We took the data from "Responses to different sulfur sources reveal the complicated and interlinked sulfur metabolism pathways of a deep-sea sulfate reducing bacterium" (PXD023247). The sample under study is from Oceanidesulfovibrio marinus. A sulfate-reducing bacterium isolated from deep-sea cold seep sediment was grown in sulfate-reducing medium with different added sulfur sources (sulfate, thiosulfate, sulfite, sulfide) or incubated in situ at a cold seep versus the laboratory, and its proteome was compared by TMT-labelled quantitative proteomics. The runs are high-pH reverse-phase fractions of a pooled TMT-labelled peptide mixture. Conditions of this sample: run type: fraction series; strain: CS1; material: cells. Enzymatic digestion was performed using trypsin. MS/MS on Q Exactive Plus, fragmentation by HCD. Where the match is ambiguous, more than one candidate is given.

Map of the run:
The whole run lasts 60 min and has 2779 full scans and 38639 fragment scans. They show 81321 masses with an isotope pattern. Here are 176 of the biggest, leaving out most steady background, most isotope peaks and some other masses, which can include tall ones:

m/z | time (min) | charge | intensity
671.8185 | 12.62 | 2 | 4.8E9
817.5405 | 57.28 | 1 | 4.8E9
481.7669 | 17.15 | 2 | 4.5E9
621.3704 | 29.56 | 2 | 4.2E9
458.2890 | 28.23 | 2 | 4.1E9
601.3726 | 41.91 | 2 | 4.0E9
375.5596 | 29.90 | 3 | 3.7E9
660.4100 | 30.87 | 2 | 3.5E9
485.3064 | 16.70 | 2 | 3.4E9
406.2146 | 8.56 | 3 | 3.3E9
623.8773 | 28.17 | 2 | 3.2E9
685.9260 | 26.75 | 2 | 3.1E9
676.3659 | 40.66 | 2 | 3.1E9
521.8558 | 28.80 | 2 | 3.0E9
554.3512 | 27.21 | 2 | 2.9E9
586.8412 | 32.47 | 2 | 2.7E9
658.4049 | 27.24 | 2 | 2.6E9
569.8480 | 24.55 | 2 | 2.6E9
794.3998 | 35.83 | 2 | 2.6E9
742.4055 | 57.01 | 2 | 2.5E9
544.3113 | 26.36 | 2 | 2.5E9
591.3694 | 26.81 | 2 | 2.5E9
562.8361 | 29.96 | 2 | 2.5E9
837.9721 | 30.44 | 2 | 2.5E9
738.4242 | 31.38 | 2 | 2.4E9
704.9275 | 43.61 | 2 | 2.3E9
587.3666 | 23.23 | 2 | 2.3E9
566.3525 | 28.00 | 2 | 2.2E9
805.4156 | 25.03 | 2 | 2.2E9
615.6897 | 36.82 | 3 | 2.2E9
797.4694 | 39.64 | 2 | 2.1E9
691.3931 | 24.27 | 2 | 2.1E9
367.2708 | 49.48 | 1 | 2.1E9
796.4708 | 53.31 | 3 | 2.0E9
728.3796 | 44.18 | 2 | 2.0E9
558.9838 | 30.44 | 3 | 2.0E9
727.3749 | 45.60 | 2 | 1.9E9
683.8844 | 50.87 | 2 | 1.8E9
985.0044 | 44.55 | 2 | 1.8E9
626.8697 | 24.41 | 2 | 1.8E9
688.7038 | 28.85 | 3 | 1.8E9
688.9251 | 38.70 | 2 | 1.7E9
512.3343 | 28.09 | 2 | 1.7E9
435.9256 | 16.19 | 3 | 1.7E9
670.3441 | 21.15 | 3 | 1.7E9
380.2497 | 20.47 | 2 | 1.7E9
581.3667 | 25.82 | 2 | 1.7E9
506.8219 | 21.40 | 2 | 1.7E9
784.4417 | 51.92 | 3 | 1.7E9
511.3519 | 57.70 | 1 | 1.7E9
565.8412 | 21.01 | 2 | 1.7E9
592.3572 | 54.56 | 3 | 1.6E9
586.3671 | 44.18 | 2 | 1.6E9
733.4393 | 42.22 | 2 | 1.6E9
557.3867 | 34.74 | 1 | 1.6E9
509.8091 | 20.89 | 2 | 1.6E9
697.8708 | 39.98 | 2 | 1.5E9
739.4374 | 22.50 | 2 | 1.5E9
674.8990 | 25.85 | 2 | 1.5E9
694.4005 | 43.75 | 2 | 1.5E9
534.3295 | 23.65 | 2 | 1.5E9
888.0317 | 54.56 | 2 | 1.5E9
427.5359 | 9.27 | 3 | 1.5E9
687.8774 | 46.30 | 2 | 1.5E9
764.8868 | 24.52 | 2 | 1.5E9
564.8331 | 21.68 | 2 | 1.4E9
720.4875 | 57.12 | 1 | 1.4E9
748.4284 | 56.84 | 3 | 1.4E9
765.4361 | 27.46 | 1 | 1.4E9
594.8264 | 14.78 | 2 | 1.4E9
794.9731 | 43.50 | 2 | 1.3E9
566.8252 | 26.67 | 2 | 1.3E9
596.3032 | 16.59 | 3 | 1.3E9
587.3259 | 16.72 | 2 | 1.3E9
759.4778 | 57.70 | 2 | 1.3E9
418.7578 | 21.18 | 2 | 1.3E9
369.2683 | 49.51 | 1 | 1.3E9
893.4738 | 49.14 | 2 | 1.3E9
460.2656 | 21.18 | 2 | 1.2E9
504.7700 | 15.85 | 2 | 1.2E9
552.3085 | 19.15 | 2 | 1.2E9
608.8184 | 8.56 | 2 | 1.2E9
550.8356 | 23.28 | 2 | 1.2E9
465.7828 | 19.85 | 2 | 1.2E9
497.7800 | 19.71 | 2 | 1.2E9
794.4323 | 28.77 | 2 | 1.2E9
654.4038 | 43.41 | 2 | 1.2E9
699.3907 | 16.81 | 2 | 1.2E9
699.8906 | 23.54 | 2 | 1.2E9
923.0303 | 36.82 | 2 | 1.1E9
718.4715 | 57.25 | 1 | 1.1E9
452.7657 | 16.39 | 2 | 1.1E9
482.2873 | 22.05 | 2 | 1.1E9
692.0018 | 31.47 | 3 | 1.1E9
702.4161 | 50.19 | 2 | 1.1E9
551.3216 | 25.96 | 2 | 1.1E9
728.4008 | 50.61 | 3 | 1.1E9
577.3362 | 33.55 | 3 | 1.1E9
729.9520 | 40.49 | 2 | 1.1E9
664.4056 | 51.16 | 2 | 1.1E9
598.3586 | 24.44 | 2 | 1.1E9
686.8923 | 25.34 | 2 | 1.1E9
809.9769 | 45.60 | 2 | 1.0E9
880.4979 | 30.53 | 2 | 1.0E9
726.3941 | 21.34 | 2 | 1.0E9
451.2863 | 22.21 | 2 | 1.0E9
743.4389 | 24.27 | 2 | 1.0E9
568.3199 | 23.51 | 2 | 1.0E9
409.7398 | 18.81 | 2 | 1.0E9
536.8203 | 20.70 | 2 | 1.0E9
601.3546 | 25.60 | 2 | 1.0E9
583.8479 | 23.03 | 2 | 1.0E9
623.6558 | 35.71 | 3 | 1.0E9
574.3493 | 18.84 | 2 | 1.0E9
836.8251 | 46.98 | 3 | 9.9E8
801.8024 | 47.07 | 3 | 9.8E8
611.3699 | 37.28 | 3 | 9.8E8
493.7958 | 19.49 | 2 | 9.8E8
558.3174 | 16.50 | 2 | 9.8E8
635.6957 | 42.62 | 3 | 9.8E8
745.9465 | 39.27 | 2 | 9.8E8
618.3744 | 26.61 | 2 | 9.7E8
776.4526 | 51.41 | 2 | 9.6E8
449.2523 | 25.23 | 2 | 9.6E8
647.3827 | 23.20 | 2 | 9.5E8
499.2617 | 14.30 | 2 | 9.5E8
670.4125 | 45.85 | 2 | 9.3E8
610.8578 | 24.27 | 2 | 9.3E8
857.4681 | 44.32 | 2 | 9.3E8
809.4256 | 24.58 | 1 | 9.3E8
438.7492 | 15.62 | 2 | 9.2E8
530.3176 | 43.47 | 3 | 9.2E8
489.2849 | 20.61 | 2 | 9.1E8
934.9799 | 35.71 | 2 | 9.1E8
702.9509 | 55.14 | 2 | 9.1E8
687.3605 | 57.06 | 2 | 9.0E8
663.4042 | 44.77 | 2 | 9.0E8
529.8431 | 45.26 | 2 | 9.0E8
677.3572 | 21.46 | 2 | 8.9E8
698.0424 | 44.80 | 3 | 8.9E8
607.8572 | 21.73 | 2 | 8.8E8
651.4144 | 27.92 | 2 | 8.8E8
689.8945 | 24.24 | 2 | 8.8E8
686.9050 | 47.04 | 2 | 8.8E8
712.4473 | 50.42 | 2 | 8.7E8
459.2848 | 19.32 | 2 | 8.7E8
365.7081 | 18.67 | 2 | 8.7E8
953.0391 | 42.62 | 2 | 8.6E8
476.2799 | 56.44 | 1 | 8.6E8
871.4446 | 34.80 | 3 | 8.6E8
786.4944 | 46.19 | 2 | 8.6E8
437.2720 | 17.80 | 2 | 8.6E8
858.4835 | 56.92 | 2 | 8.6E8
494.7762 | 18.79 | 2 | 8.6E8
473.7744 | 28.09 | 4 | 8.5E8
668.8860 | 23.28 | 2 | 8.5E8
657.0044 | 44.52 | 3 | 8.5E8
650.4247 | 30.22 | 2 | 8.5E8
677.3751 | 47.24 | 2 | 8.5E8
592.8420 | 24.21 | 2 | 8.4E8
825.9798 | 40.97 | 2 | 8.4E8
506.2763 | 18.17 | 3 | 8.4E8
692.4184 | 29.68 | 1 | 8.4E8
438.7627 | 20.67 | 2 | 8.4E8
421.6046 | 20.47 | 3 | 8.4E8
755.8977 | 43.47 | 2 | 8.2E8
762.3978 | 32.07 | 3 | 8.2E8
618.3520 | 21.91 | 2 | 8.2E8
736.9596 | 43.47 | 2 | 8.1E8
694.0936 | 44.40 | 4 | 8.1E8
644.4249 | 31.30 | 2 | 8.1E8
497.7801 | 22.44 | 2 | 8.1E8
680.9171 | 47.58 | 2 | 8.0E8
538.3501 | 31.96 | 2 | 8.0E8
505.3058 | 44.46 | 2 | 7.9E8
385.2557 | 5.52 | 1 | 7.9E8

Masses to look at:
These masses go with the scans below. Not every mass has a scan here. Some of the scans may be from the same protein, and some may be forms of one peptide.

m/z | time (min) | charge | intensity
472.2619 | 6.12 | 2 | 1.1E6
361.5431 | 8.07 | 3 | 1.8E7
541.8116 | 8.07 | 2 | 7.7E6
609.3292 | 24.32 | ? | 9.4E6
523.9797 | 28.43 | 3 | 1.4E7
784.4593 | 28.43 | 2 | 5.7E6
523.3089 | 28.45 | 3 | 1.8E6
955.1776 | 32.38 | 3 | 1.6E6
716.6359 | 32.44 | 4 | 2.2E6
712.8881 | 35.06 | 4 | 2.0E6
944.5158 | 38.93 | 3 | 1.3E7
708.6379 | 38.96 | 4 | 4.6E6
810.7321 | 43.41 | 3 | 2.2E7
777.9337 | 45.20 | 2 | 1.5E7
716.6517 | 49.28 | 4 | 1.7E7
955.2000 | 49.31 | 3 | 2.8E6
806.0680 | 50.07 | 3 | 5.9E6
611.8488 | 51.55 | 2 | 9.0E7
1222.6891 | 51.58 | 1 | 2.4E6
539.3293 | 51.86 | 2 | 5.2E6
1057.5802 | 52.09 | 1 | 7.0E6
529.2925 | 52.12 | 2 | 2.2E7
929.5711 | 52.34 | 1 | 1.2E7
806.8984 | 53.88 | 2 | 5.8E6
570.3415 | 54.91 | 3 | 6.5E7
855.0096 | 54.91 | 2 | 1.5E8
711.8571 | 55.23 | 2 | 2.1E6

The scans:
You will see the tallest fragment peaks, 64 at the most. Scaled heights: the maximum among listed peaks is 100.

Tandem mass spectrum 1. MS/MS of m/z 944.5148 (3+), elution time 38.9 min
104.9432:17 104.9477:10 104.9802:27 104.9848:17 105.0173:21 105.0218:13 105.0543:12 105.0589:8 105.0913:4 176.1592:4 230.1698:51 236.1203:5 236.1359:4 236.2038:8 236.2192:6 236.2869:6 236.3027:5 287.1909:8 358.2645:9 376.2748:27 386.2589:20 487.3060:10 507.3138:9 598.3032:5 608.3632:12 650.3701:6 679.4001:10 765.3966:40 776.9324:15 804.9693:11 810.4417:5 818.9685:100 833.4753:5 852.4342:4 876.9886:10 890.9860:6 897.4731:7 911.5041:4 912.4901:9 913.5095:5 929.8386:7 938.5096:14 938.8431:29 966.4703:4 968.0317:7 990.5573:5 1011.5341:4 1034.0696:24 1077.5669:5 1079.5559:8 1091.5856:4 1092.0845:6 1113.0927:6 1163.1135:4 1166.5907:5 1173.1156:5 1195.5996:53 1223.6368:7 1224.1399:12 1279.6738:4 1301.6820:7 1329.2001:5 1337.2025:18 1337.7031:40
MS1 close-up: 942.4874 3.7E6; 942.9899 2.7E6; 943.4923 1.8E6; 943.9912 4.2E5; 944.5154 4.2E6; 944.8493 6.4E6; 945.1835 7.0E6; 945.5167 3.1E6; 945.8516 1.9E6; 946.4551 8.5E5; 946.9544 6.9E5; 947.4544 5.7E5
Best match: [TMT6plex]-GVTYDSGGLSLK[TMT6plex]PSNSMATMK[TMT6plex]
Certainty: 99%
Peak labels: y1 = 376.2748, y2 = 507.3138, y3 = 608.3632, y4 = 679.4001, y5 = 810.4417, y6 = 897.4731, y9 = 1195.5996, y9 2+ = 598.3032, y10 2+ = 776.9324, y11 2+ = 833.4753, y12 2+ = 876.9886, y15 2+ = 990.5573, y16 2+ = 1034.0696, y17 2+ = 1091.5856, y18 2+ = 1173.1156, y19 2+ = 1223.6368, b1 = 287.1909, b2 = 386.2589, b3 = 487.3060, b4 = 650.3701, b5 = 765.3966, b6 = 852.4342, b8 = 966.4703, b9 = 1079.5559, b10 = 1166.5907, b11 = 1279.6738, b12 2+ = 818.9685, b15 2+ = 968.0317, b19 2+ = 1163.1135, a2 = 358.2645, p-H2O 3+ = 938.5096, p-NH3 3+ = 938.8431, whole tag = 230.1698, y17 2+ 13C = 1092.0845, y19 2+ 13C = 1224.1399

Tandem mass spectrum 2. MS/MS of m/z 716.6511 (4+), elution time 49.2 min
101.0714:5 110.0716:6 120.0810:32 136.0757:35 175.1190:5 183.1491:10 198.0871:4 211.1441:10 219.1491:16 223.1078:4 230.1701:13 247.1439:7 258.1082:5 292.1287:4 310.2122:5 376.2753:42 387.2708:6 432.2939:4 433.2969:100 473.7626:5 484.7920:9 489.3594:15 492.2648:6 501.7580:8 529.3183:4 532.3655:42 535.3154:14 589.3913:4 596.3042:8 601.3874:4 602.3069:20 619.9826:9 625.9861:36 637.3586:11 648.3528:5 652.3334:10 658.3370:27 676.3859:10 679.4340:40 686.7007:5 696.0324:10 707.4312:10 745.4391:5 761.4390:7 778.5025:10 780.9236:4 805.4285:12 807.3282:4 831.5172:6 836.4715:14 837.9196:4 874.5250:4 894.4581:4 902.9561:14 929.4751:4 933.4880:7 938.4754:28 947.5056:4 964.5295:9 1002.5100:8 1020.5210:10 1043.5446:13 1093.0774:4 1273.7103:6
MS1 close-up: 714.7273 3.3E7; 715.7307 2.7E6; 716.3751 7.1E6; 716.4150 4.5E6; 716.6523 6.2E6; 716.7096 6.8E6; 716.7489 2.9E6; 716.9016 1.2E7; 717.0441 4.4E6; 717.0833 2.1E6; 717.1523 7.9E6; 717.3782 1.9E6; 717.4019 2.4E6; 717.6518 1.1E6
Best match: [TMT6plex]-FIVLEHTPEGHAEDAPLVFVGK[TMT6plex]
Certainty: 99%
Peak labels: y1 = 376.2753, y2 = 433.2969, y3 = 532.3655, y4 = 679.4340, y5 = 778.5025, b3 = 589.3913, b5 = 831.5172, b6 2+ = 484.7920, b7 2+ = 535.3154, b12 2+ = 780.9236, b14 2+ = 902.9561, b14 3+ = 602.3069, b15 2+ = 938.4754, b15 3+ = 625.9861, b16 3+ = 658.3370, b17 2+ = 1043.5446, b17 3+ = 696.0324, b18 2+ = 1093.0774, b15-H2O 2+ = 929.4751, int(PL-CO) = 183.1491, int(PL) = 211.1441, int(VF-CO) = 219.1491, int(VF) = 247.1439, int(PLV) = 310.2122, imm(H) = 110.0716, imm(F) = 120.0810, whole tag = 230.1701

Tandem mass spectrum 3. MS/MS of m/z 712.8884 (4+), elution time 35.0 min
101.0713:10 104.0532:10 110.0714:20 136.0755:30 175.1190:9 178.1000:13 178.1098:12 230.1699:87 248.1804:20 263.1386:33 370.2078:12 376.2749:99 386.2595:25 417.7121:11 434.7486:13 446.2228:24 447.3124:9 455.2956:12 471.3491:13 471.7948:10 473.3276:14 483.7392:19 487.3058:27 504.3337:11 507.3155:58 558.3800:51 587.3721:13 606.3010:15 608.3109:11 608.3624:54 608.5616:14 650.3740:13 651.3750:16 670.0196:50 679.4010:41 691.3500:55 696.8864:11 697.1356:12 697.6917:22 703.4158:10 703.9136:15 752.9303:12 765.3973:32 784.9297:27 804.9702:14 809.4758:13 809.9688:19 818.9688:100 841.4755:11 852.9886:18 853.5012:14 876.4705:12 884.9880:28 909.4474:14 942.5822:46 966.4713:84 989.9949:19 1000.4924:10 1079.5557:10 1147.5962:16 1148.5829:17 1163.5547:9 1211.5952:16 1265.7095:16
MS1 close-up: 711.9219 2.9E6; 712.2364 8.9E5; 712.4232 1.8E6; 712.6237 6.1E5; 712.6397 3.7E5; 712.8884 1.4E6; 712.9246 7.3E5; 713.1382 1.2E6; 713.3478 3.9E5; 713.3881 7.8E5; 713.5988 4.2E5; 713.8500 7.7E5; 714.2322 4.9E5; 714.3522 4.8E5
Best match: [TMT6plex]-GVTYDSGGLSLK[TMT6plex]PSNSM[Oxidation]ATMK[TMT6plex] with an M+1 precursor
Certainty: 98%
Peak labels: y1 = 376.2749, y2 = 507.3155, y3 = 608.3624, y4 = 679.4010, y9 = 1211.5952, y9 2+ = 606.3010, y10 2+ = 784.9297, y11 2+ = 841.4755, y12 2+ = 884.9880, b2 = 386.2595, b3 = 487.3058, b4 = 650.3740, b5 = 765.3973, b7 = 909.4474, b8 = 966.4713, b9 = 1079.5557, b12 2+ = 818.9688, y9-CH4SO = 1147.5962, y10-CH4SO 2+ = 752.9303, y11-CH4SO 2+ = 809.4758, y12-CH4SO 2+ = 852.9886, y12-NH3 2+ = 876.4705, b10-H2O = 1148.5829, b12-H2O 2+ = 809.9688, int(LK[TMT6plex]) = 471.3491, int(SLK[TMT6plex]) = 558.3800, imm(M) = 104.0532, imm(Y) = 136.0755, whole tag = 230.1699, b4 13C = 651.3750

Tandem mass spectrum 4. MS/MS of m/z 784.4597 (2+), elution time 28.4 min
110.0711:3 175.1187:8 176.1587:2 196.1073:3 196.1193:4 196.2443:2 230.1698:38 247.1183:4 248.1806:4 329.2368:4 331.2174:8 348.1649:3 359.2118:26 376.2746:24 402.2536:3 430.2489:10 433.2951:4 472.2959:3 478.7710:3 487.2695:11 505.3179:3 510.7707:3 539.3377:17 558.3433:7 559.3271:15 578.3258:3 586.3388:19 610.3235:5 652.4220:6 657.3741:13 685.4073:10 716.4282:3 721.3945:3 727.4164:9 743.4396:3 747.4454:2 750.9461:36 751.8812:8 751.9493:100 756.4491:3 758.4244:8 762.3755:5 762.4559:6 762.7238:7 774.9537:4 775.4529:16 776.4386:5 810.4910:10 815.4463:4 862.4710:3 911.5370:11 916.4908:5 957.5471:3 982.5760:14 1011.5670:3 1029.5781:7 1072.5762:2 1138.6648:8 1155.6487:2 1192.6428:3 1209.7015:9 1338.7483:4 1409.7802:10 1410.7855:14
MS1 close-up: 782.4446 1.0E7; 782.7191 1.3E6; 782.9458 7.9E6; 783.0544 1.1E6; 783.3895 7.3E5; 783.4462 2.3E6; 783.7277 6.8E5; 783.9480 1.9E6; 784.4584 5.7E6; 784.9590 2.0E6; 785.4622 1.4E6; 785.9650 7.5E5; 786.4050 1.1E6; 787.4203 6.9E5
Best match: [TMT6plex]-EAGVATGTIYK[TMT6plex]
Certainty: 99%
Peak labels: y1 = 376.2746, y2 = 539.3377, y3 = 652.4220, y5 = 810.4910, y6 = 911.5370, y7 = 982.5760, y9 = 1138.6648, y10 = 1209.7015, b1 = 359.2118, b2 = 430.2489, b3 = 487.2695, b4 = 586.3388, b5 = 657.3741, b6 = 758.4244, b7 = 815.4463, b8 = 916.4908, b9 = 1029.5781, b10 = 1192.6428, b9-H2O = 1011.5670, a1 = 331.2174, a2 = 402.2536, a4 = 558.3433, p-H2O 2+ = 775.4529, whole tag = 230.1698

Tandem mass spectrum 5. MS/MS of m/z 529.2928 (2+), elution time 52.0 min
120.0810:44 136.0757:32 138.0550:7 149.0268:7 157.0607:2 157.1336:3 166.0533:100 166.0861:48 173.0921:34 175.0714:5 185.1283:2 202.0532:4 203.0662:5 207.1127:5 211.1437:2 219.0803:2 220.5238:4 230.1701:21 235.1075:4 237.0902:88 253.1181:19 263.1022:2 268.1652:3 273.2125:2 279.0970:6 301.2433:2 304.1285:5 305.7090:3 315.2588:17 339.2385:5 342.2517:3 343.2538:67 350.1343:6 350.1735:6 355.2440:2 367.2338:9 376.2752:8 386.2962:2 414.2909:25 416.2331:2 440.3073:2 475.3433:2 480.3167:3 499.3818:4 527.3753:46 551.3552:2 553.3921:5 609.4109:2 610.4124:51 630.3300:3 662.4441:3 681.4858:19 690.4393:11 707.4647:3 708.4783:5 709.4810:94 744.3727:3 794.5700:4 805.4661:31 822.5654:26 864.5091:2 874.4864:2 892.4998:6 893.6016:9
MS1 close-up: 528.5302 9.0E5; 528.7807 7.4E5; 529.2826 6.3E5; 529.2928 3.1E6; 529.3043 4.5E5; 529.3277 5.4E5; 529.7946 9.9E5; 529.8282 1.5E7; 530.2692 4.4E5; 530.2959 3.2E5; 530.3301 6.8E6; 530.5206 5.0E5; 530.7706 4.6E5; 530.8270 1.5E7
Best match: [TMT6plex]-LALYDSF
Certainty: 99%
Peak labels: y1 = 166.0861, y2 = 253.1181, b1 = 343.2538, b2 = 414.2909, b3 = 527.3753, b4 = 690.4393, b5 = 805.4661, b6 = 892.4998, y2-H2O = 235.1075, y3-H2O = 350.1343, b6-H2O = 874.4864, a1 = 315.2588, a2 = 386.2962, a3 = 499.3818, a4 = 662.4441, imm(F) = 120.0810, imm(Y) = 136.0757, whole tag = 230.1701

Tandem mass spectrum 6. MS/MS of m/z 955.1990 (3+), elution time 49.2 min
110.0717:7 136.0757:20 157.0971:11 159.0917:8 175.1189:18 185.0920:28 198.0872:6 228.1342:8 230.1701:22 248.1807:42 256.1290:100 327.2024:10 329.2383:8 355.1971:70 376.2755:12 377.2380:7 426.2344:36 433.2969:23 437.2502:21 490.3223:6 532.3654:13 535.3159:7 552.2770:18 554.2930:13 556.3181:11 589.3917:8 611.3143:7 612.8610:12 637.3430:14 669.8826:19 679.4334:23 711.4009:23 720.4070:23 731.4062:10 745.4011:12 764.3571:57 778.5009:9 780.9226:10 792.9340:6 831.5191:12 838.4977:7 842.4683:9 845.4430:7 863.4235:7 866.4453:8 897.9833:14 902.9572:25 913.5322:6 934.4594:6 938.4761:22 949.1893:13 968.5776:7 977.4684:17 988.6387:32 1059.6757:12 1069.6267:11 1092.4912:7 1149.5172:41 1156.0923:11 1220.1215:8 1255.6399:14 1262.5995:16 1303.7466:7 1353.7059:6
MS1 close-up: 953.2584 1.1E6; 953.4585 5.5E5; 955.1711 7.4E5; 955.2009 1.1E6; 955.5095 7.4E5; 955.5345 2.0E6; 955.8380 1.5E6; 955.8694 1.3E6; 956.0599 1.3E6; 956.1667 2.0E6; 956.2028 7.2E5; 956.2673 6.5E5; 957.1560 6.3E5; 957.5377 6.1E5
Same neutral mass as scan 2, at another charge and at about the same time. Shared peaks include that scan's b12 2+, b14 2+, b15 2+, y1, y2, y3, y4 and y5.
Best match: [TMT6plex]-FIVLEHTPEGHAEDAPLVFVGK[TMT6plex]
Certainty: 99%
Peak labels: y1 = 376.2755, y2 = 433.2969, y3 = 532.3654, y4 = 679.4334, y5 = 778.5009, y7 = 988.6387, y8 = 1059.6757, y10 = 1303.7466, y15 2+ = 897.9833, b1 = 377.2380, b2 = 490.3223, b3 = 589.3917, b5 = 831.5191, b6 = 968.5776, b7 = 1069.6267, b7 2+ = 535.3159, b11 2+ = 745.4011, b12 2+ = 780.9226, b13 2+ = 845.4430, b14 2+ = 902.9572, b15 2+ = 938.4761, p-H2O 3+ = 949.1893, imm(H) = 110.0717, whole tag = 230.1701

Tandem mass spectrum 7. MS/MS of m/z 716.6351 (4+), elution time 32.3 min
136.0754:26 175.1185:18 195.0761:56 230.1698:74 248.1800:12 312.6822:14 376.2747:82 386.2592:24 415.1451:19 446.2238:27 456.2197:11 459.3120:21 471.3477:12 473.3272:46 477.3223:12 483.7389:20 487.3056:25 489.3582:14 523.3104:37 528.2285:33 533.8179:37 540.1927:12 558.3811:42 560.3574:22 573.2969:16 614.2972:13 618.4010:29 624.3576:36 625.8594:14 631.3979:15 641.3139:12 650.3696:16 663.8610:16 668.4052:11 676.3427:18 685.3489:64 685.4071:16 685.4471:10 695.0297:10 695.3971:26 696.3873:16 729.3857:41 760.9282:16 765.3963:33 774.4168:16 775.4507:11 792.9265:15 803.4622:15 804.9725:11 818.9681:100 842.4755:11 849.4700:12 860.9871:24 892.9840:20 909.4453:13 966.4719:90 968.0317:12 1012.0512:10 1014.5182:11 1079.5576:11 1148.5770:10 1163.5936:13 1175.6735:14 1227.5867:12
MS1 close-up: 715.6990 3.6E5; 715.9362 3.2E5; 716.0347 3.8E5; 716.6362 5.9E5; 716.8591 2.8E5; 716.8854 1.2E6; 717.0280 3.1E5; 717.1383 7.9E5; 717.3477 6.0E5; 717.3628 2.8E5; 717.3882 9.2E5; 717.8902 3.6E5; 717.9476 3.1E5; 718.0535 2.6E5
Against scan 1, this peptide measures about 31.99 Da heavier. The peaks in common include scan 1's b3, b4, b5, b8, b9, b12 2+, b15 2+ and y1. Shifted by that mass, divided by the ion's charge: scan 1's y9 to 1227.5867, y9 2+ to 614.2972, y10 2+ to 792.9265, y11 2+ to 849.4700, y12 2+ to 892.9840.
Best match: [TMT6plex]-GVTYDSGGLSLK[TMT6plex]PSNSM[Oxidation]ATM[Oxidation]K[TMT6plex]
Certainty: 99%
Peak labels: y1 = 376.2747, y2 = 523.3104, y3 = 624.3576, y3 2+ = 312.6822, y4 = 695.3971, y9 = 1227.5867, y9 2+ = 614.2972, y10 2+ = 792.9265, y11 2+ = 849.4700, y12 2+ = 892.9840, b2 = 386.2592, b3 = 487.3056, b4 = 650.3696, b5 = 765.3963, b7 = 909.4453, b8 = 966.4719, b9 = 1079.5576, b12 2+ = 818.9681, b15 2+ = 968.0317, y3-CH4SO = 560.3574, y4-CH4SO = 631.3979, y9-CH4SO = 1163.5936, y10-CH4SO 2+ = 760.9282, y12-CH4SO 2+ = 860.9871, b10-H2O = 1148.5770, a3 = 459.3120, int(LK[TMT6plex]) = 471.3477, int(SLK[TMT6plex]) = 558.3811, imm(Y) = 136.0754, whole tag = 230.1698

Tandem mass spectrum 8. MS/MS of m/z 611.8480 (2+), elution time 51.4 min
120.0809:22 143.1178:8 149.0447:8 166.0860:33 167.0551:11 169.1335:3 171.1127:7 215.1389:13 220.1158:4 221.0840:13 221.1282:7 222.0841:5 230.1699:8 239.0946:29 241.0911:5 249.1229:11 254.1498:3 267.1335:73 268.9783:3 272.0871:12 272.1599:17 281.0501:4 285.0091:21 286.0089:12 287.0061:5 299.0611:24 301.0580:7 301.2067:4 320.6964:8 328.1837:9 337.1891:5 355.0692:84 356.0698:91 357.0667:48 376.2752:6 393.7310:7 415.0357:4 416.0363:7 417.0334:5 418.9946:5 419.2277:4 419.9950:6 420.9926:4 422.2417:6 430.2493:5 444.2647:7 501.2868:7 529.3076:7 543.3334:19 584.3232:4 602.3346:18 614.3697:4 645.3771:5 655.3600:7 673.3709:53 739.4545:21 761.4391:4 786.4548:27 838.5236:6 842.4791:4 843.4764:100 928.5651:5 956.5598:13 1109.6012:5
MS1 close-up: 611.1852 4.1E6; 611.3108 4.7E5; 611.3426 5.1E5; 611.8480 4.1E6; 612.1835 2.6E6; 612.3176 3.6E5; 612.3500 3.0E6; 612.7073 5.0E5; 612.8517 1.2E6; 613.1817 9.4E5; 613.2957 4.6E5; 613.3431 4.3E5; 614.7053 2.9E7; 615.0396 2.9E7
Best match: [TMT6plex]-AEATALGITF
Certainty: 99%
Peak labels: y1 = 166.0860, y2 = 267.1335, b1 = 301.2067, b2 = 430.2493, b3 = 501.2868, b4 = 602.3346, b5 = 673.3709, b6 = 786.4548, b7 = 843.4764, b8 = 956.5598, y2-H2O = 249.1229, y4-H2O = 419.2277, b4-H2O = 584.3232, b5-H2O = 655.3600, a5 = 645.3771, a8 = 928.5651, int(GIT-H2O) = 254.1498, int(GIT) = 272.1599, imm(F) = 120.0809, whole tag = 230.1699

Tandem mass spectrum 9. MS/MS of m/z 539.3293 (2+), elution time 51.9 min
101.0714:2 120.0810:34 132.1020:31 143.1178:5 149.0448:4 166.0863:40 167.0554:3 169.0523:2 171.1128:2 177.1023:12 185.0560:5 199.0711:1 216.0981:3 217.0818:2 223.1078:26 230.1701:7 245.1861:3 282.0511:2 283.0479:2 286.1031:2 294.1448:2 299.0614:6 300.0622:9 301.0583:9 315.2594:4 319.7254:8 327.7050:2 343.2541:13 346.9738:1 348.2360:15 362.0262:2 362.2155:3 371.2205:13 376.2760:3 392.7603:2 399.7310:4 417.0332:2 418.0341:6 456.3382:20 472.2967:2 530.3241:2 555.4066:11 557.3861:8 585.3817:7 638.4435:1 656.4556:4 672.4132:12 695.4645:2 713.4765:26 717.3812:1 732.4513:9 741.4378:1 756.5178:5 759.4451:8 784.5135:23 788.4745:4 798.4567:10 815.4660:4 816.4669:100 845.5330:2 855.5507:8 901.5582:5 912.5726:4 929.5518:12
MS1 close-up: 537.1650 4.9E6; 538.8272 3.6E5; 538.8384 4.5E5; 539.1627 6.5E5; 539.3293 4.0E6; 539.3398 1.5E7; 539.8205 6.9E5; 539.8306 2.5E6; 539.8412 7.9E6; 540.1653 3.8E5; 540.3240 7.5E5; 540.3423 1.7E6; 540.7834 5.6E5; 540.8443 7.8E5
Best match: [TMT6plex]-ILVTGAAGF
Certainty: 99%
Peak labels: y1 = 166.0863, y2 = 223.1078, y3 = 294.1448, b1 = 343.2541, b2 = 456.3382, b3 = 555.4066, b4 = 656.4556, b5 = 713.4765, b6 = 784.5135, b7 = 855.5507, b8 = 912.5726, b4-H2O = 638.4435, b5-H2O = 695.4645, a1 = 315.2594, a6 = 756.5178, p-H2O 2+ = 530.3241, imm(F) = 120.0810, whole tag = 230.1701

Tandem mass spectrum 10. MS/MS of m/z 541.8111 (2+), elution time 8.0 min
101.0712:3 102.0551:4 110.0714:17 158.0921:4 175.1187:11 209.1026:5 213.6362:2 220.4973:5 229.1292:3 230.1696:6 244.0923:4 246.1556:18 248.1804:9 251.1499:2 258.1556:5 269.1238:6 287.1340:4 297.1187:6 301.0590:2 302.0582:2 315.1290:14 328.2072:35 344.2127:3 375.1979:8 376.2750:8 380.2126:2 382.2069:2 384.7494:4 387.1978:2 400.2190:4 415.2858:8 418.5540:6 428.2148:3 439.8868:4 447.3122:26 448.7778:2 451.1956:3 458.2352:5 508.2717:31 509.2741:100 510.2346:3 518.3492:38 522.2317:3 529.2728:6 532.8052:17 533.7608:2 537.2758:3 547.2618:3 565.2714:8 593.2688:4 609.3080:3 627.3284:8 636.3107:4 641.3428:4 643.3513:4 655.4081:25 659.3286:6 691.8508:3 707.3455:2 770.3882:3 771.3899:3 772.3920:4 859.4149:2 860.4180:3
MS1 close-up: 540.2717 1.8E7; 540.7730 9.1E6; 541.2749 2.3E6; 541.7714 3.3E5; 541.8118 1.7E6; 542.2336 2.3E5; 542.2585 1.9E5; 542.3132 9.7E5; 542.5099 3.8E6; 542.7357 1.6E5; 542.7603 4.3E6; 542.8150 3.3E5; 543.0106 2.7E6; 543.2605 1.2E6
Best match: EGGAIHAAK[TMT6plex]
Certainty: 99%
Peak labels: y1 = 376.2750, y2 = 447.3122, y3 = 518.3492, y4 = 655.4081, y4 2+ = 328.2072, y5 2+ = 384.7494, y7 2+ = 448.7778, b3 = 244.0923, b4 = 315.1290, b5 = 428.2148, b6 = 565.2714, b7 = 636.3107, b8 = 707.3455, b4-H2O = 297.1187, b6-H2O = 547.2618, a1 = 102.0551, a4 = 287.1340, a5 = 400.2190, a6 = 537.2758, p-H2O 2+ = 532.8052, int(HA) = 209.1026, int(IH) = 251.1499, imm(H) = 110.0714, whole tag = 230.1696

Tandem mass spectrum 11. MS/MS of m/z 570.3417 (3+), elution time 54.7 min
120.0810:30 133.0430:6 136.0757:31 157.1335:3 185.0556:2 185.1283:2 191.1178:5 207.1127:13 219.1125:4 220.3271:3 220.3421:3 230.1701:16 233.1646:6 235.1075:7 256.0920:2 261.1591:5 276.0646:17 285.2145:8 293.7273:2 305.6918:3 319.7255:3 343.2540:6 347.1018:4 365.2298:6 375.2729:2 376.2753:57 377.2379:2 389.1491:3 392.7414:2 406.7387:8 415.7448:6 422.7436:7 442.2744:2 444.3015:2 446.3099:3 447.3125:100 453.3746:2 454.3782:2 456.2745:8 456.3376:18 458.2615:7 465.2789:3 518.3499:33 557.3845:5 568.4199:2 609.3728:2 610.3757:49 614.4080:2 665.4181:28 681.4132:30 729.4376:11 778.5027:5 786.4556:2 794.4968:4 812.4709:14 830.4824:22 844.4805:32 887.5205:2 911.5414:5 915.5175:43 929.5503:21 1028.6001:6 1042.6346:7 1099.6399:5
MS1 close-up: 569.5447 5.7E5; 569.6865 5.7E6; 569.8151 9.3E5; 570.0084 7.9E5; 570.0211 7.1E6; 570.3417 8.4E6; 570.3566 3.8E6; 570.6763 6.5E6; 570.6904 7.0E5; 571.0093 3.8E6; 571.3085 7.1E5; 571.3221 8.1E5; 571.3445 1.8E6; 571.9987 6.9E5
Best match: [TMT6plex]-LLLC[Carbamidomethyl]DALAYAK[TMT6plex]
Certainty: 99%
Peak labels: y1 = 376.2753, y2 = 447.3125, y3 = 610.3757, y3 2+ = 305.6918, y4 = 681.4132, y5 = 794.4968, b1 = 343.2540, b2 = 456.3376, b5 = 844.4805, b6 = 915.5175, b7 = 1028.6001, b8 = 1099.6399, a6 = 887.5205, int(AL-CO) = 157.1335, int(AL) = 185.1283, int(AY-CO) = 207.1127, int(AY) = 235.1075, int(C[Carbamidomethyl]D) = 276.0646, int(C[Carbamidomethyl]DA) = 347.1018, int(LC[Carbamidomethyl]D) = 389.1491, imm(C(cam)) = 133.0430, imm(Y) = 136.0757, whole tag = 230.1701

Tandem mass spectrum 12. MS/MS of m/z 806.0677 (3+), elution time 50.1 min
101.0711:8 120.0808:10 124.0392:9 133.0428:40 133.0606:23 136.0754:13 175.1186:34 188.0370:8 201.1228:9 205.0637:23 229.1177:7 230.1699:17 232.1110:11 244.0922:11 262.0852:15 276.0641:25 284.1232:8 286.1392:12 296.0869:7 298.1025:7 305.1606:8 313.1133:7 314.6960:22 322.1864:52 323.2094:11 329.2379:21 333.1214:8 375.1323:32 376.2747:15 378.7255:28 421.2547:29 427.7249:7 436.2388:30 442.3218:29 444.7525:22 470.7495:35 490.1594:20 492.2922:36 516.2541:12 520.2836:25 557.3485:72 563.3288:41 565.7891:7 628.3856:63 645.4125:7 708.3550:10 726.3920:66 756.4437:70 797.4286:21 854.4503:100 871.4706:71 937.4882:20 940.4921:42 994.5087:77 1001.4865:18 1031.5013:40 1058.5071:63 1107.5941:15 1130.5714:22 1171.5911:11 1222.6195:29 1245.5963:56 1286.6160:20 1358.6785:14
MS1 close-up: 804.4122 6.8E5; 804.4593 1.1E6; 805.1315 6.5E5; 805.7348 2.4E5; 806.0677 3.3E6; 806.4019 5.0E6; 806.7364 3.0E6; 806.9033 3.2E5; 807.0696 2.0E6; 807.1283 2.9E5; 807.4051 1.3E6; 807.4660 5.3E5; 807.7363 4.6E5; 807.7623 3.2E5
Best match: [TMT6plex]-VLDAQDC[Carbamidomethyl]VDLGM[Oxidation]GAYAAVFR
Certainty: 99%
Peak labels: y1 = 175.1186, y2 = 322.1864, y3 = 421.2547, y4 = 492.2922, y5 = 563.3288, y6 = 726.3920, y7 = 797.4286, y8 = 854.4503, y8 2+ = 427.7249, y9 = 1001.4865, y10 = 1058.5071, y11 = 1171.5911, y12 = 1286.6160, b1 = 329.2379, b2 = 442.3218, b3 = 557.3485, b4 = 628.3856, b5 = 756.4437, b6 = 871.4706, b7 = 1031.5013, b8 = 1130.5714, b9 = 1245.5963, b10 = 1358.6785, y2-NH3 = 305.1606, y9-CH4SO = 937.4882, y10-CH4SO = 994.5087, y11-CH4SO = 1107.5941, y12-CH4SO = 1222.6195, int(LD-CO) = 201.1228, int(GM[Oxidation]) = 205.0637, int(LD) = 229.1177, int(QD) = 244.0922, int(GM[Oxidation]G) = 262.0852, int(DC[Carbamidomethyl]) = 276.0641, int(DLG) = 286.1392, int(GM[Oxidation]GA) = 333.1214, int(DC[Carbamidomethyl]V) = 375.1323, int(DC[Carbamidomethyl]VD) = 490.1594, imm(Q) = 101.0711, imm(F) = 120.0808, imm(C(cam)) = 133.0428, imm(Y) = 136.0754, whole tag = 230.1699

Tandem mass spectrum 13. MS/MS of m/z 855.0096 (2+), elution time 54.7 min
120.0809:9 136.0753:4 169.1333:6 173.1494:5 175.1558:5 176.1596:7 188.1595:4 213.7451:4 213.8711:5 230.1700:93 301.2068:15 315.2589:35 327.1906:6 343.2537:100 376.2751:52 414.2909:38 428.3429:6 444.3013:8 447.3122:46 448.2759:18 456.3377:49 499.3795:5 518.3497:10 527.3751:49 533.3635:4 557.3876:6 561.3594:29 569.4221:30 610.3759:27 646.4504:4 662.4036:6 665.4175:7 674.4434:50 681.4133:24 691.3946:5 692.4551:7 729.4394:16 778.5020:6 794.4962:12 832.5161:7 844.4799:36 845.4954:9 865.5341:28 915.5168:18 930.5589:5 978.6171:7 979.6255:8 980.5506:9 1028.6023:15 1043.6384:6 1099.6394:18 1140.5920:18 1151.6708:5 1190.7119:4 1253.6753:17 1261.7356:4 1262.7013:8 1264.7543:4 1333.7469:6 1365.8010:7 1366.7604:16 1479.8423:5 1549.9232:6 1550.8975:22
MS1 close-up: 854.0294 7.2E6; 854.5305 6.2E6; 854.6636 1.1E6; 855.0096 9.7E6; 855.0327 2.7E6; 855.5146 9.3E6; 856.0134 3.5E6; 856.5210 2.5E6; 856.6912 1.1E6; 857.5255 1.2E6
The same neutral mass as scan 11, in a different charge state and at about the same time. The peaks in common include scan 11's b6, b7, b8, y1, y2, y3, y4 and y5.
Best match: [TMT6plex]-LLLC[Carbamidomethyl]DALAYAK[TMT6plex]
Certainty: 99%
Peak labels: y1 = 376.2751, y2 = 447.3122, y3 = 610.3759, y4 = 681.4133, y5 = 794.4962, y6 = 865.5341, y8 = 1140.5920, y9 = 1253.6753, y10 = 1366.7604, b1 = 343.2537, b2 = 456.3377, b3 = 569.4221, b5 = 844.4799, b6 = 915.5168, b7 = 1028.6023, b8 = 1099.6394, b9 = 1262.7013, b10 = 1333.7469, a1 = 315.2589, a2 = 428.3429, imm(Y) = 136.0753, whole tag = 230.1700

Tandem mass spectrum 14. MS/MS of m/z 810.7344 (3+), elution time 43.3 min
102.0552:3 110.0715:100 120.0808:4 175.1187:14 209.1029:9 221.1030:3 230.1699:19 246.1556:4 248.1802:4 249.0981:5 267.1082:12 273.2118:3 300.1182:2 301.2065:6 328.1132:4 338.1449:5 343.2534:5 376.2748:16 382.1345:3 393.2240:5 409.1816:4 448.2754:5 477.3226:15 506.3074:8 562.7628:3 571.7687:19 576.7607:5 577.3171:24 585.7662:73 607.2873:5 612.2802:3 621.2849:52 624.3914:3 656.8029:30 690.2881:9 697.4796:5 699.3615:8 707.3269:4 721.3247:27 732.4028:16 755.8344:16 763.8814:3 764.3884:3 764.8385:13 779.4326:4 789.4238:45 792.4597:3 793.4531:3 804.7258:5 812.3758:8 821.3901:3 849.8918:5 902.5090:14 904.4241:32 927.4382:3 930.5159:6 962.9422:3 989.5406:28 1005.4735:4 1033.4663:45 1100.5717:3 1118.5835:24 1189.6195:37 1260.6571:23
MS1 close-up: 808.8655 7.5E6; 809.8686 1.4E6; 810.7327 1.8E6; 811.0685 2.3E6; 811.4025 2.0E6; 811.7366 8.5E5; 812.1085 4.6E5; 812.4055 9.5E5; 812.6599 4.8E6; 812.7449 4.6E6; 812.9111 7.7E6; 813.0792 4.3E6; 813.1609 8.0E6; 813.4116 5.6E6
Best match: [TMT6plex]-AFEPDDEHAAESLGPELFAR
Certainty: 99%
Peak labels: y1 = 175.1187, y2 = 246.1556, y3 = 393.2240, y4 = 506.3074, y6 = 732.4028, y7 = 789.4238, y8 = 902.5090, y9 = 989.5406, y10 = 1118.5835, y11 = 1189.6195, y12 = 1260.6571, y13 2+ = 699.3615, y14 2+ = 763.8814, y17 2+ = 927.4382, b1 = 301.2065, b2 = 448.2754, b3 = 577.3171, b6 = 904.4241, b7 = 1033.4663, b8 2+ = 585.7662, b9 2+ = 621.2849, b10 2+ = 656.8029, b11 2+ = 721.3247, b12 2+ = 764.8385, b13 2+ = 821.3901, b14 2+ = 849.8918, b16 2+ = 962.9422, y10-H2O = 1100.5717, b8-H2O 2+ = 576.7607, b9-H2O 2+ = 612.2802, b12-H2O 2+ = 755.8344, b13-H2O 2+ = 812.3758, a1 = 273.2118, a7 = 1005.4735, p-H2O 3+ = 804.7258, int(HA) = 209.1029, int(EH-H2O) = 249.0981, int(EH) = 267.1082, int(PDD) = 328.1132, int(EHA) = 338.1449, int(DEH) = 382.1345, int(EHAA) = 409.1816, imm(E) = 102.0552, imm(H) = 110.0715, imm(F) = 120.0808, whole tag = 230.1699, y14 2+ 13C = 764.3884

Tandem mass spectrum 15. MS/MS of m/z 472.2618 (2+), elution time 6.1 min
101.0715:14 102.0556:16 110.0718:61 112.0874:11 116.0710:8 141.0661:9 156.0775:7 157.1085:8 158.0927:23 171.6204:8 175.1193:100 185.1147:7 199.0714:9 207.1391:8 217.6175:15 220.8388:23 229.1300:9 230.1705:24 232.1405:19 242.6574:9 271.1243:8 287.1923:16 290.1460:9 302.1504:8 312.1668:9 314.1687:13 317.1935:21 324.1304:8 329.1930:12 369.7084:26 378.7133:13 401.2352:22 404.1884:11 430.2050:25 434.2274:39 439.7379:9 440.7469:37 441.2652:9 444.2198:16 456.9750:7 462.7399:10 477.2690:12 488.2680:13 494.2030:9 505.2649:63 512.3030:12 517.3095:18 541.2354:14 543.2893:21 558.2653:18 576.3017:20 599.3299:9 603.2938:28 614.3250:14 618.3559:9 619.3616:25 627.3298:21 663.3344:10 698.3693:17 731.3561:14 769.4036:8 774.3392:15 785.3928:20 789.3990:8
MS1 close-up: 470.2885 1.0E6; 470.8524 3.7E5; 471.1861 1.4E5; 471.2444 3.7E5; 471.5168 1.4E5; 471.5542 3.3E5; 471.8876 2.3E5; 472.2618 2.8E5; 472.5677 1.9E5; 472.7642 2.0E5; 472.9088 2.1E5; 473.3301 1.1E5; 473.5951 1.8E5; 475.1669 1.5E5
Best match: [TMT6plex]-GNPEAAR
Certainty: 50%
Peak labels: y1 = 175.1193, y3 = 317.1935, y5 = 543.2893, b1 = 287.1923, b2 = 401.2352, b4 = 627.3298, b5 = 698.3693, b6 = 769.4036, y1-H2O = 157.1085, y1-NH3 = 158.0927, y2-NH3 = 229.1300, imm(E) = 102.0556, imm(R-NH3) = 112.0874, whole tag = 230.1705

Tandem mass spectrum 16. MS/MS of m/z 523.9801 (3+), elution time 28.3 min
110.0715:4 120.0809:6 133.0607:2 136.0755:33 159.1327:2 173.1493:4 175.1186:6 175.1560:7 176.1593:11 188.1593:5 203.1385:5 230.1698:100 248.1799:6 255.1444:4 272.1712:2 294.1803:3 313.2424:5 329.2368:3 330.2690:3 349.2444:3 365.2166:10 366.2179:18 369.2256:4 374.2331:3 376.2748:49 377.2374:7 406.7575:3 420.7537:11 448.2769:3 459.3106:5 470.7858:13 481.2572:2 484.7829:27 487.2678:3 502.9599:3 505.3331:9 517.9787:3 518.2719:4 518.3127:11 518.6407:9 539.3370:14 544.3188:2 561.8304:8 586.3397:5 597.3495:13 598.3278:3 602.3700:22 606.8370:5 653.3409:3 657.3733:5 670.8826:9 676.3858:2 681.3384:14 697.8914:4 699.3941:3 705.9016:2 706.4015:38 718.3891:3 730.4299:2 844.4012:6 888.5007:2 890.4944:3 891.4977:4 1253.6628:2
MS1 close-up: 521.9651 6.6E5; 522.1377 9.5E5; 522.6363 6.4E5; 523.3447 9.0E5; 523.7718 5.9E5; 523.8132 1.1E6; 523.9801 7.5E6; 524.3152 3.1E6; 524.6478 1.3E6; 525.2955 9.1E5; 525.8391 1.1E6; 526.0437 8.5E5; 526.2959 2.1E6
Best match: [TMT6plex]-EAGVATGTIYK[TMT6plex] with an M+2 precursor
Certainty: 98%
Peak labels: y1 = 376.2748, y2 = 539.3370, y4 2+ = 377.2374, b3 = 487.2678, b4 = 586.3397, b5 = 657.3733, imm(Y) = 136.0755, whole tag = 230.1698

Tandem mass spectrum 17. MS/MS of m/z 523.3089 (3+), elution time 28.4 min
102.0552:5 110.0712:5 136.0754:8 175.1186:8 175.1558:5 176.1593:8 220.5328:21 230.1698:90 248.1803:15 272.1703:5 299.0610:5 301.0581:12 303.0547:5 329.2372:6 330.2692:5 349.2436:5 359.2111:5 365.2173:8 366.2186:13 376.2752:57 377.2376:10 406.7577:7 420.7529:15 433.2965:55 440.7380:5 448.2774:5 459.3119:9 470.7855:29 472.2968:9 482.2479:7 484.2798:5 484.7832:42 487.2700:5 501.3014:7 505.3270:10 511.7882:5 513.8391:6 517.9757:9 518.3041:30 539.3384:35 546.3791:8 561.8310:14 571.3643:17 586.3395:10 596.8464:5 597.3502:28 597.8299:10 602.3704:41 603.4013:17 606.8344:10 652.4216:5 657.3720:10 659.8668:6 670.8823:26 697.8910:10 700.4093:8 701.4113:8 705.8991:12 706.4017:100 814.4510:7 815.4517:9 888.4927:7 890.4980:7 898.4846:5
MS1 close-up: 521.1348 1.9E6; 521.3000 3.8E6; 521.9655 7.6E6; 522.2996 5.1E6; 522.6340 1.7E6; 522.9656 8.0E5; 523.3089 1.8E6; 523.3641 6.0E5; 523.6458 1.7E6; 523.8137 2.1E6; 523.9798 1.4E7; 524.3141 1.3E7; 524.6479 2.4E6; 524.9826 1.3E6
The same neutral mass as scan 4, in a different charge state and at about the same time. The peaks in common include scan 4's b1, b3, b4, b5, b7, y1, y2 and y3.
Best match: [TMT6plex]-EAGVATGTIYK[TMT6plex]
Certainty: 99%
Peak labels: y1 = 376.2752, y2 = 539.3384, y3 = 652.4216, y4 2+ = 377.2376, b1 = 359.2111, b3 = 487.2700, b4 = 586.3395, b5 = 657.3720, b7 = 815.4517, y10-NH3 2+ = 596.8464, b8-H2O = 898.4846, imm(E) = 102.0552, imm(Y) = 136.0754, whole tag = 230.1698
Apparently also in the isolation window: [TMT6plex]-EIVENM[Oxidation]GLGK[TMT6plex] (3+), giving y2 = 433.2965, b2 = 472.2968, y3 = 546.3791, b3 = 571.3643, y4 = 603.4013, b4 = 700.4093, b5 = 814.4510

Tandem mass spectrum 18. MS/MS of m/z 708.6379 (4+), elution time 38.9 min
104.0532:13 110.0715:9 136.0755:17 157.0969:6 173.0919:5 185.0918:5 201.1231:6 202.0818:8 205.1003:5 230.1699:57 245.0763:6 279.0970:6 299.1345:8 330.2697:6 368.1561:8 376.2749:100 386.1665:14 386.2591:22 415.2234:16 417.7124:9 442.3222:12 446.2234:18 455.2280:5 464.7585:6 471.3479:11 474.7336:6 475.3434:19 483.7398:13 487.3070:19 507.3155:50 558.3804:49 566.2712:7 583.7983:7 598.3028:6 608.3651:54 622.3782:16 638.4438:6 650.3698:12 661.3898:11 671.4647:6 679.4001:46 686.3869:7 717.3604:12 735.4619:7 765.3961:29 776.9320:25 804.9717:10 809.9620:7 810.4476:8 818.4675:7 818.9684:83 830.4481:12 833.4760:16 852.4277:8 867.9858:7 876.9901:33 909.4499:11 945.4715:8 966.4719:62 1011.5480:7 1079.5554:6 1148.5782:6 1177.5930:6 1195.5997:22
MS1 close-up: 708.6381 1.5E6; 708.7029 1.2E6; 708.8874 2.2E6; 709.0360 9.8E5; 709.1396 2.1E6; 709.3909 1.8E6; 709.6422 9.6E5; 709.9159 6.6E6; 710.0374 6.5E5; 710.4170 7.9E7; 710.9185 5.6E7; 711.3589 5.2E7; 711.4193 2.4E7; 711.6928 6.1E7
Same neutral mass as scan 1, at another charge and at about the same time. Recurring here: scan 1's y3, y4, y5, y9, y9 2+, y10 2+, y11 2+ and y12 2+.
Best match: [TMT6plex]-GVTYDSGGLSLK[TMT6plex]PSNSMATMK[TMT6plex]
Certainty: 99%
Peak labels: y1 = 376.2749, y2 = 507.3155, y3 = 608.3651, y4 = 679.4001, y5 = 810.4476, y9 = 1195.5997, y9 2+ = 598.3028, y10 2+ = 776.9320, y11 2+ = 833.4760, y12 2+ = 876.9901, b2 = 386.2591, b3 = 487.3070, b4 = 650.3698, b5 = 765.3961, b6 = 852.4277, b7 = 909.4499, b8 = 966.4719, b9 = 1079.5554, b12 2+ = 818.9684, b16 2+ = 1011.5480, y4-H2O = 661.3898, y9-H2O = 1177.5930, y12-H2O 2+ = 867.9858, b10-H2O = 1148.5782, b12-H2O 2+ = 809.9620, a4 = 622.3782, int(PS-CO) = 157.0969, int(AT) = 173.0919, int(PS) = 185.0918, int(VT) = 201.1231, int(SN) = 202.0818, int(YD) = 279.0970, int(PSN) = 299.1345, int(PSNS) = 386.1665, int(LK[TMT6plex]) = 471.3479, int(SLK[TMT6plex]) = 558.3804, int(LSLK[TMT6plex]) = 671.4647, imm(M) = 104.0532, imm(Y) = 136.0755, whole tag = 230.1699

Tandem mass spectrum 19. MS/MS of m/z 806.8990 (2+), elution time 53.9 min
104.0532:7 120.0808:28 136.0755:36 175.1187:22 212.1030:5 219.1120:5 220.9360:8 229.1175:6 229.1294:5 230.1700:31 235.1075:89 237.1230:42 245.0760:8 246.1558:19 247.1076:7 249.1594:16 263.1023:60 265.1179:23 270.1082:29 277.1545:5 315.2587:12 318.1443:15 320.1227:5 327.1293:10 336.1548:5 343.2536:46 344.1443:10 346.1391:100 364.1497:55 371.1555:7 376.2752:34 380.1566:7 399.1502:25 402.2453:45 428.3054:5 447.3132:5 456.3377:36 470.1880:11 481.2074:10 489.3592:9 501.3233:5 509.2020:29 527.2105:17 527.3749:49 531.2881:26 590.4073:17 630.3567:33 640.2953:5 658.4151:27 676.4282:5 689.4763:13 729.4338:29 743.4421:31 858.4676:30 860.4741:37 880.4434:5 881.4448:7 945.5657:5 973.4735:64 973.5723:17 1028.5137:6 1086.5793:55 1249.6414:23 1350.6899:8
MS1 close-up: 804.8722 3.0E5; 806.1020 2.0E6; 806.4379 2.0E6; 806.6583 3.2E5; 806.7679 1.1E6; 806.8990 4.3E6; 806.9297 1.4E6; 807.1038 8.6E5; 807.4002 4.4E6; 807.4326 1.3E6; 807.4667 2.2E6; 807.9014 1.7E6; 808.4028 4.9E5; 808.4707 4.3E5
Best match: DFTYIDDIVEGVAR
Certainty: 99%
Peak labels: y1 = 175.1187, y2 = 246.1558, y4 = 402.2453, y5 = 531.2881, y6 = 630.3567, y7 = 743.4421, y8 = 858.4676, y10 = 1086.5793, y11 = 1249.6414, y12 = 1350.6899, b2 = 263.1023, b3 = 364.1497, b4 = 527.2105, b5 = 640.2953, y2-NH3 = 229.1294, b3-H2O = 346.1391, b4-H2O = 509.2020, a2 = 235.1075, a3 = 336.1548, int(ID) = 229.1175, int(TY-CO) = 237.1230, int(TY-H2O) = 247.1076, int(YI-CO) = 249.1594, int(TY) = 265.1179, int(YI) = 277.1545, int(IDD) = 344.1443, imm(F) = 120.0808, imm(Y) = 136.0755

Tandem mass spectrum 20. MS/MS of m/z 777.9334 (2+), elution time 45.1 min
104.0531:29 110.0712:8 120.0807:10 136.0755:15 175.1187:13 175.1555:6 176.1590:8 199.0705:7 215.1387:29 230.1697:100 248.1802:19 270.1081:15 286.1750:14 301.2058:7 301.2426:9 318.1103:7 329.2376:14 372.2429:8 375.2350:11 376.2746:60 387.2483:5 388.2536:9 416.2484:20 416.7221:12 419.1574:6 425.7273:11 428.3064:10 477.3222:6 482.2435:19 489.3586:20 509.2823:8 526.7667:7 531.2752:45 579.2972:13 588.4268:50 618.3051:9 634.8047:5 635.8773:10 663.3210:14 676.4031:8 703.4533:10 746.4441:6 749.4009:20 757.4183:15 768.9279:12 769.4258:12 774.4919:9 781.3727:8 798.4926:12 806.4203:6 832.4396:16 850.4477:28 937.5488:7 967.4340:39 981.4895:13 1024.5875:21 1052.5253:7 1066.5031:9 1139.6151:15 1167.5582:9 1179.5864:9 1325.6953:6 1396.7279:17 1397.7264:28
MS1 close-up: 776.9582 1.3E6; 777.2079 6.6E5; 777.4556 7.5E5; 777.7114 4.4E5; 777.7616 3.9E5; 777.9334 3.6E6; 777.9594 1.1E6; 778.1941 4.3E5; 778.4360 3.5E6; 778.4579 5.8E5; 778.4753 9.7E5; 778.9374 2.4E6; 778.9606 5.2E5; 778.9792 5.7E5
Best match: [TMT6plex]-WDSYADVLK[TMT6plex]
Certainty: 99%
Peak labels: y1 = 376.2746, y2 = 489.3586, y3 = 588.4268, y4 = 703.4533, y5 = 774.4919, y6 = 937.5488, y7 = 1024.5875, y8 = 1139.6151, b1 = 416.2484, b2 = 531.2752, b3 = 618.3051, b4 = 781.3727, b6 = 967.4340, b7 = 1066.5031, b8 = 1179.5864, a1 = 388.2536, p-H2O 2+ = 768.9279, imm(Y) = 136.0755, whole tag = 230.1697, p-H2O 2+ 13C = 769.4258

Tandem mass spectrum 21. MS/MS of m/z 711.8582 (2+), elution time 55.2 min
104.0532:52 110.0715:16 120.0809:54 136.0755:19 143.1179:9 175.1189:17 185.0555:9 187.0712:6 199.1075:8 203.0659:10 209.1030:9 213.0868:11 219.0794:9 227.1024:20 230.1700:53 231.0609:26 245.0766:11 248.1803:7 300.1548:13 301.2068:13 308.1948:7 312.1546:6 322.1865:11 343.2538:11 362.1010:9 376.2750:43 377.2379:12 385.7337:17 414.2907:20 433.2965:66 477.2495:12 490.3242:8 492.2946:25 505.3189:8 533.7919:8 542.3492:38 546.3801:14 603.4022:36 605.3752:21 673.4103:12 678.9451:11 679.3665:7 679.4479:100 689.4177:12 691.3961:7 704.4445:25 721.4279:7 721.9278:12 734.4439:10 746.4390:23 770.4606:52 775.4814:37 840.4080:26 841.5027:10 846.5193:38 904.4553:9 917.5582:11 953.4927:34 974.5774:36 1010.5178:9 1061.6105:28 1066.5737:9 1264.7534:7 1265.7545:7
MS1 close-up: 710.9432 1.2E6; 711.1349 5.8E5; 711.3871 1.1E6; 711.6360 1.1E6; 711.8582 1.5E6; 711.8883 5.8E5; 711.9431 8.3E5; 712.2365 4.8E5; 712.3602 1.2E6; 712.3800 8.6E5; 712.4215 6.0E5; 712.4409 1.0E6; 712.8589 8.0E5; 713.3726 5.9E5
Best match: DDMSGAAAVLGLFR
Certainty: 99%
Peak labels: y1 = 175.1189, y2 = 322.1865, y4 = 492.2946, y5 = 605.3752, y6 = 704.4445, y7 = 775.4814, y8 = 846.5193, y9 = 917.5582, y10 = 974.5774, y11 = 1061.6105, b2 = 231.0609, b3 = 362.1010, a2 = 203.0659, imm(M) = 104.0532, imm(F) = 120.0809

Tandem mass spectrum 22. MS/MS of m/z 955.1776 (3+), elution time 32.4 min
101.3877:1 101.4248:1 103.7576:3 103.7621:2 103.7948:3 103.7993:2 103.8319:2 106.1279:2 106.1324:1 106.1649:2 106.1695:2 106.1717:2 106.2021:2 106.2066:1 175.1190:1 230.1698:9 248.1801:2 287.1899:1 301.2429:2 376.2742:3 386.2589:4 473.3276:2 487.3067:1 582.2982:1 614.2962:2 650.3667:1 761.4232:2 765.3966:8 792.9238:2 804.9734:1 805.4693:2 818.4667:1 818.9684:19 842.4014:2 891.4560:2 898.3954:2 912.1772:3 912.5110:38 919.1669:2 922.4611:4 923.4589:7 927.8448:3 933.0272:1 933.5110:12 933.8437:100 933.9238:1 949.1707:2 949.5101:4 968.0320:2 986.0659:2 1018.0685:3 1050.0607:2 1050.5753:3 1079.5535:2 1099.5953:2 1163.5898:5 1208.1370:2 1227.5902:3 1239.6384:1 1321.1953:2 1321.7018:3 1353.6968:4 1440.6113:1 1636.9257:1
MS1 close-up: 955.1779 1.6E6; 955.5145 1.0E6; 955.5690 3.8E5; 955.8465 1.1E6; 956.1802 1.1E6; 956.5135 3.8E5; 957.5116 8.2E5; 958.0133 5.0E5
The same neutral mass as scan 7, at another charge and at about the same time. Shared peaks include scan 7's b5, b9, b12 2+, b15 2+, y1, y9, y9 2+ and y10 2+.
Best match: [TMT6plex]-GVTYDSGGLSLK[TMT6plex]PSNSM[Oxidation]ATM[Oxidation]K[TMT6plex]
Certainty: 99%
Peak labels: y1 = 376.2742, y9 = 1227.5902, y9 2+ = 614.2962, y10 2+ = 792.9238, y16 2+ = 1050.0607, y19 2+ = 1239.6384, b1 = 287.1899, b2 = 386.2589, b3 = 487.3067, b4 = 650.3667, b5 = 765.3966, b9 = 1079.5535, b12 = 1636.9257, b12 2+ = 818.9684, b15 2+ = 968.0320, y9-CH4SO = 1163.5898, y9-CH4SO 2+ = 582.2982, y16-CH4SO 2+ = 1018.0685, p-CH4SO 3+ = 933.8437, p-H2O 3+ = 949.1707, whole tag = 230.1698, p-H2O 3+ 13C = 949.5101

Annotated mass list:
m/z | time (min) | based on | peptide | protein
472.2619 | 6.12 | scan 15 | [TMT6plex]-GNPEAAR (uncertain) | pepA, if the peptide is right
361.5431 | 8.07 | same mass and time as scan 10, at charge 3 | EGGAIHAAK[TMT6plex] | pepA
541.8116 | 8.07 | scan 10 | EGGAIHAAK[TMT6plex] | pepA
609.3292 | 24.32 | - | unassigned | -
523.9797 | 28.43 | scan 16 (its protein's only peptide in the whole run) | [TMT6plex]-EAGVATGTIYK[TMT6plex] with an M+2 precursor | TetR/AcrR family transcriptional regulator (A0ABX6NKH4) (rests on one peptide)
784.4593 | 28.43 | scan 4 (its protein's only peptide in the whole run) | [TMT6plex]-EAGVATGTIYK[TMT6plex] | TetR/AcrR family transcriptional regulator (A0ABX6NKH4) (rests on one peptide)
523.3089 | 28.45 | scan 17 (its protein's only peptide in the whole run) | [TMT6plex]-EAGVATGTIYK[TMT6plex] | TetR/AcrR family transcriptional regulator (A0ABX6NKH4) (rests on one peptide)
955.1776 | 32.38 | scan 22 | [TMT6plex]-GVTYDSGGLSLK[TMT6plex]PSNSM[Oxidation]ATM[Oxidation]K[TMT6plex] | pepA
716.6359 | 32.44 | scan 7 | [TMT6plex]-GVTYDSGGLSLK[TMT6plex]PSNSM[Oxidation]ATM[Oxidation]K[TMT6plex] | pepA
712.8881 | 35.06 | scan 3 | [TMT6plex]-GVTYDSGGLSLK[TMT6plex]PSNSM[Oxidation]ATMK[TMT6plex] with an M+1 precursor | pepA
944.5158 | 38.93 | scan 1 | [TMT6plex]-GVTYDSGGLSLK[TMT6plex]PSNSMATMK[TMT6plex] | pepA
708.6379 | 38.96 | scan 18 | [TMT6plex]-GVTYDSGGLSLK[TMT6plex]PSNSMATMK[TMT6plex] | pepA
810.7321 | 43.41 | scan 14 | [TMT6plex]-AFEPDDEHAAESLGPELFAR | pepA
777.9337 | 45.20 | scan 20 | [TMT6plex]-WDSYADVLK[TMT6plex] | pepA
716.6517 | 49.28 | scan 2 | [TMT6plex]-FIVLEHTPEGHAEDAPLVFVGK[TMT6plex] | pepA
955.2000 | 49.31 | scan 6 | [TMT6plex]-FIVLEHTPEGHAEDAPLVFVGK[TMT6plex] | pepA
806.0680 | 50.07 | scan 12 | [TMT6plex]-VLDAQDC[Carbamidomethyl]VDLGM[Oxidation]GAYAAVFR | pepA
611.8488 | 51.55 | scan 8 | [TMT6plex]-AEATALGITF | pepA
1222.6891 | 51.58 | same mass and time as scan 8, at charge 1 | [TMT6plex]-AEATALGITF | pepA
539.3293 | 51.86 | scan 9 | [TMT6plex]-ILVTGAAGF | NAD-dependent epimerase (A0ABX6NK30)
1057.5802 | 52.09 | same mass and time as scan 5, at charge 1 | [TMT6plex]-LALYDSF | NAD-dependent epimerase (A0ABX6NK30)
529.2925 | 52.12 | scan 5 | [TMT6plex]-LALYDSF | NAD-dependent epimerase (A0ABX6NK30)
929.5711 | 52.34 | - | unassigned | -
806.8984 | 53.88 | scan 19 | DFTYIDDIVEGVAR | NAD-dependent epimerase (A0ABX6NK30)
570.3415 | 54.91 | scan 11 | [TMT6plex]-LLLC[Carbamidomethyl]DALAYAK[TMT6plex] | pepA
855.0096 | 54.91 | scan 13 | [TMT6plex]-LLLC[Carbamidomethyl]DALAYAK[TMT6plex] | pepA
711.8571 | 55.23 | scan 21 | DDMSGAAAVLGLFR | pepA

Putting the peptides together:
- Scans 1, 2, 3, 6, 7, 8, 10, 11, 12, 13, 14, 18, 20, 21 and 22: 9 peptides of Probable cytosol aminopeptidase (pepA, A0ABX6NJZ2). These scans cover residues 22-41, 206-215, 249-268, 276-332, 384-394, 450-458 and 471-479 of its 530 residues. Scan 15 may belong here too.
- Scans 5, 9 and 19: 3 peptides of NAD-dependent epimerase (E8L03_14295, A0ABX6NK30). These scans cover residues 3-11, 49-55 and 218-231 of its 336 residues.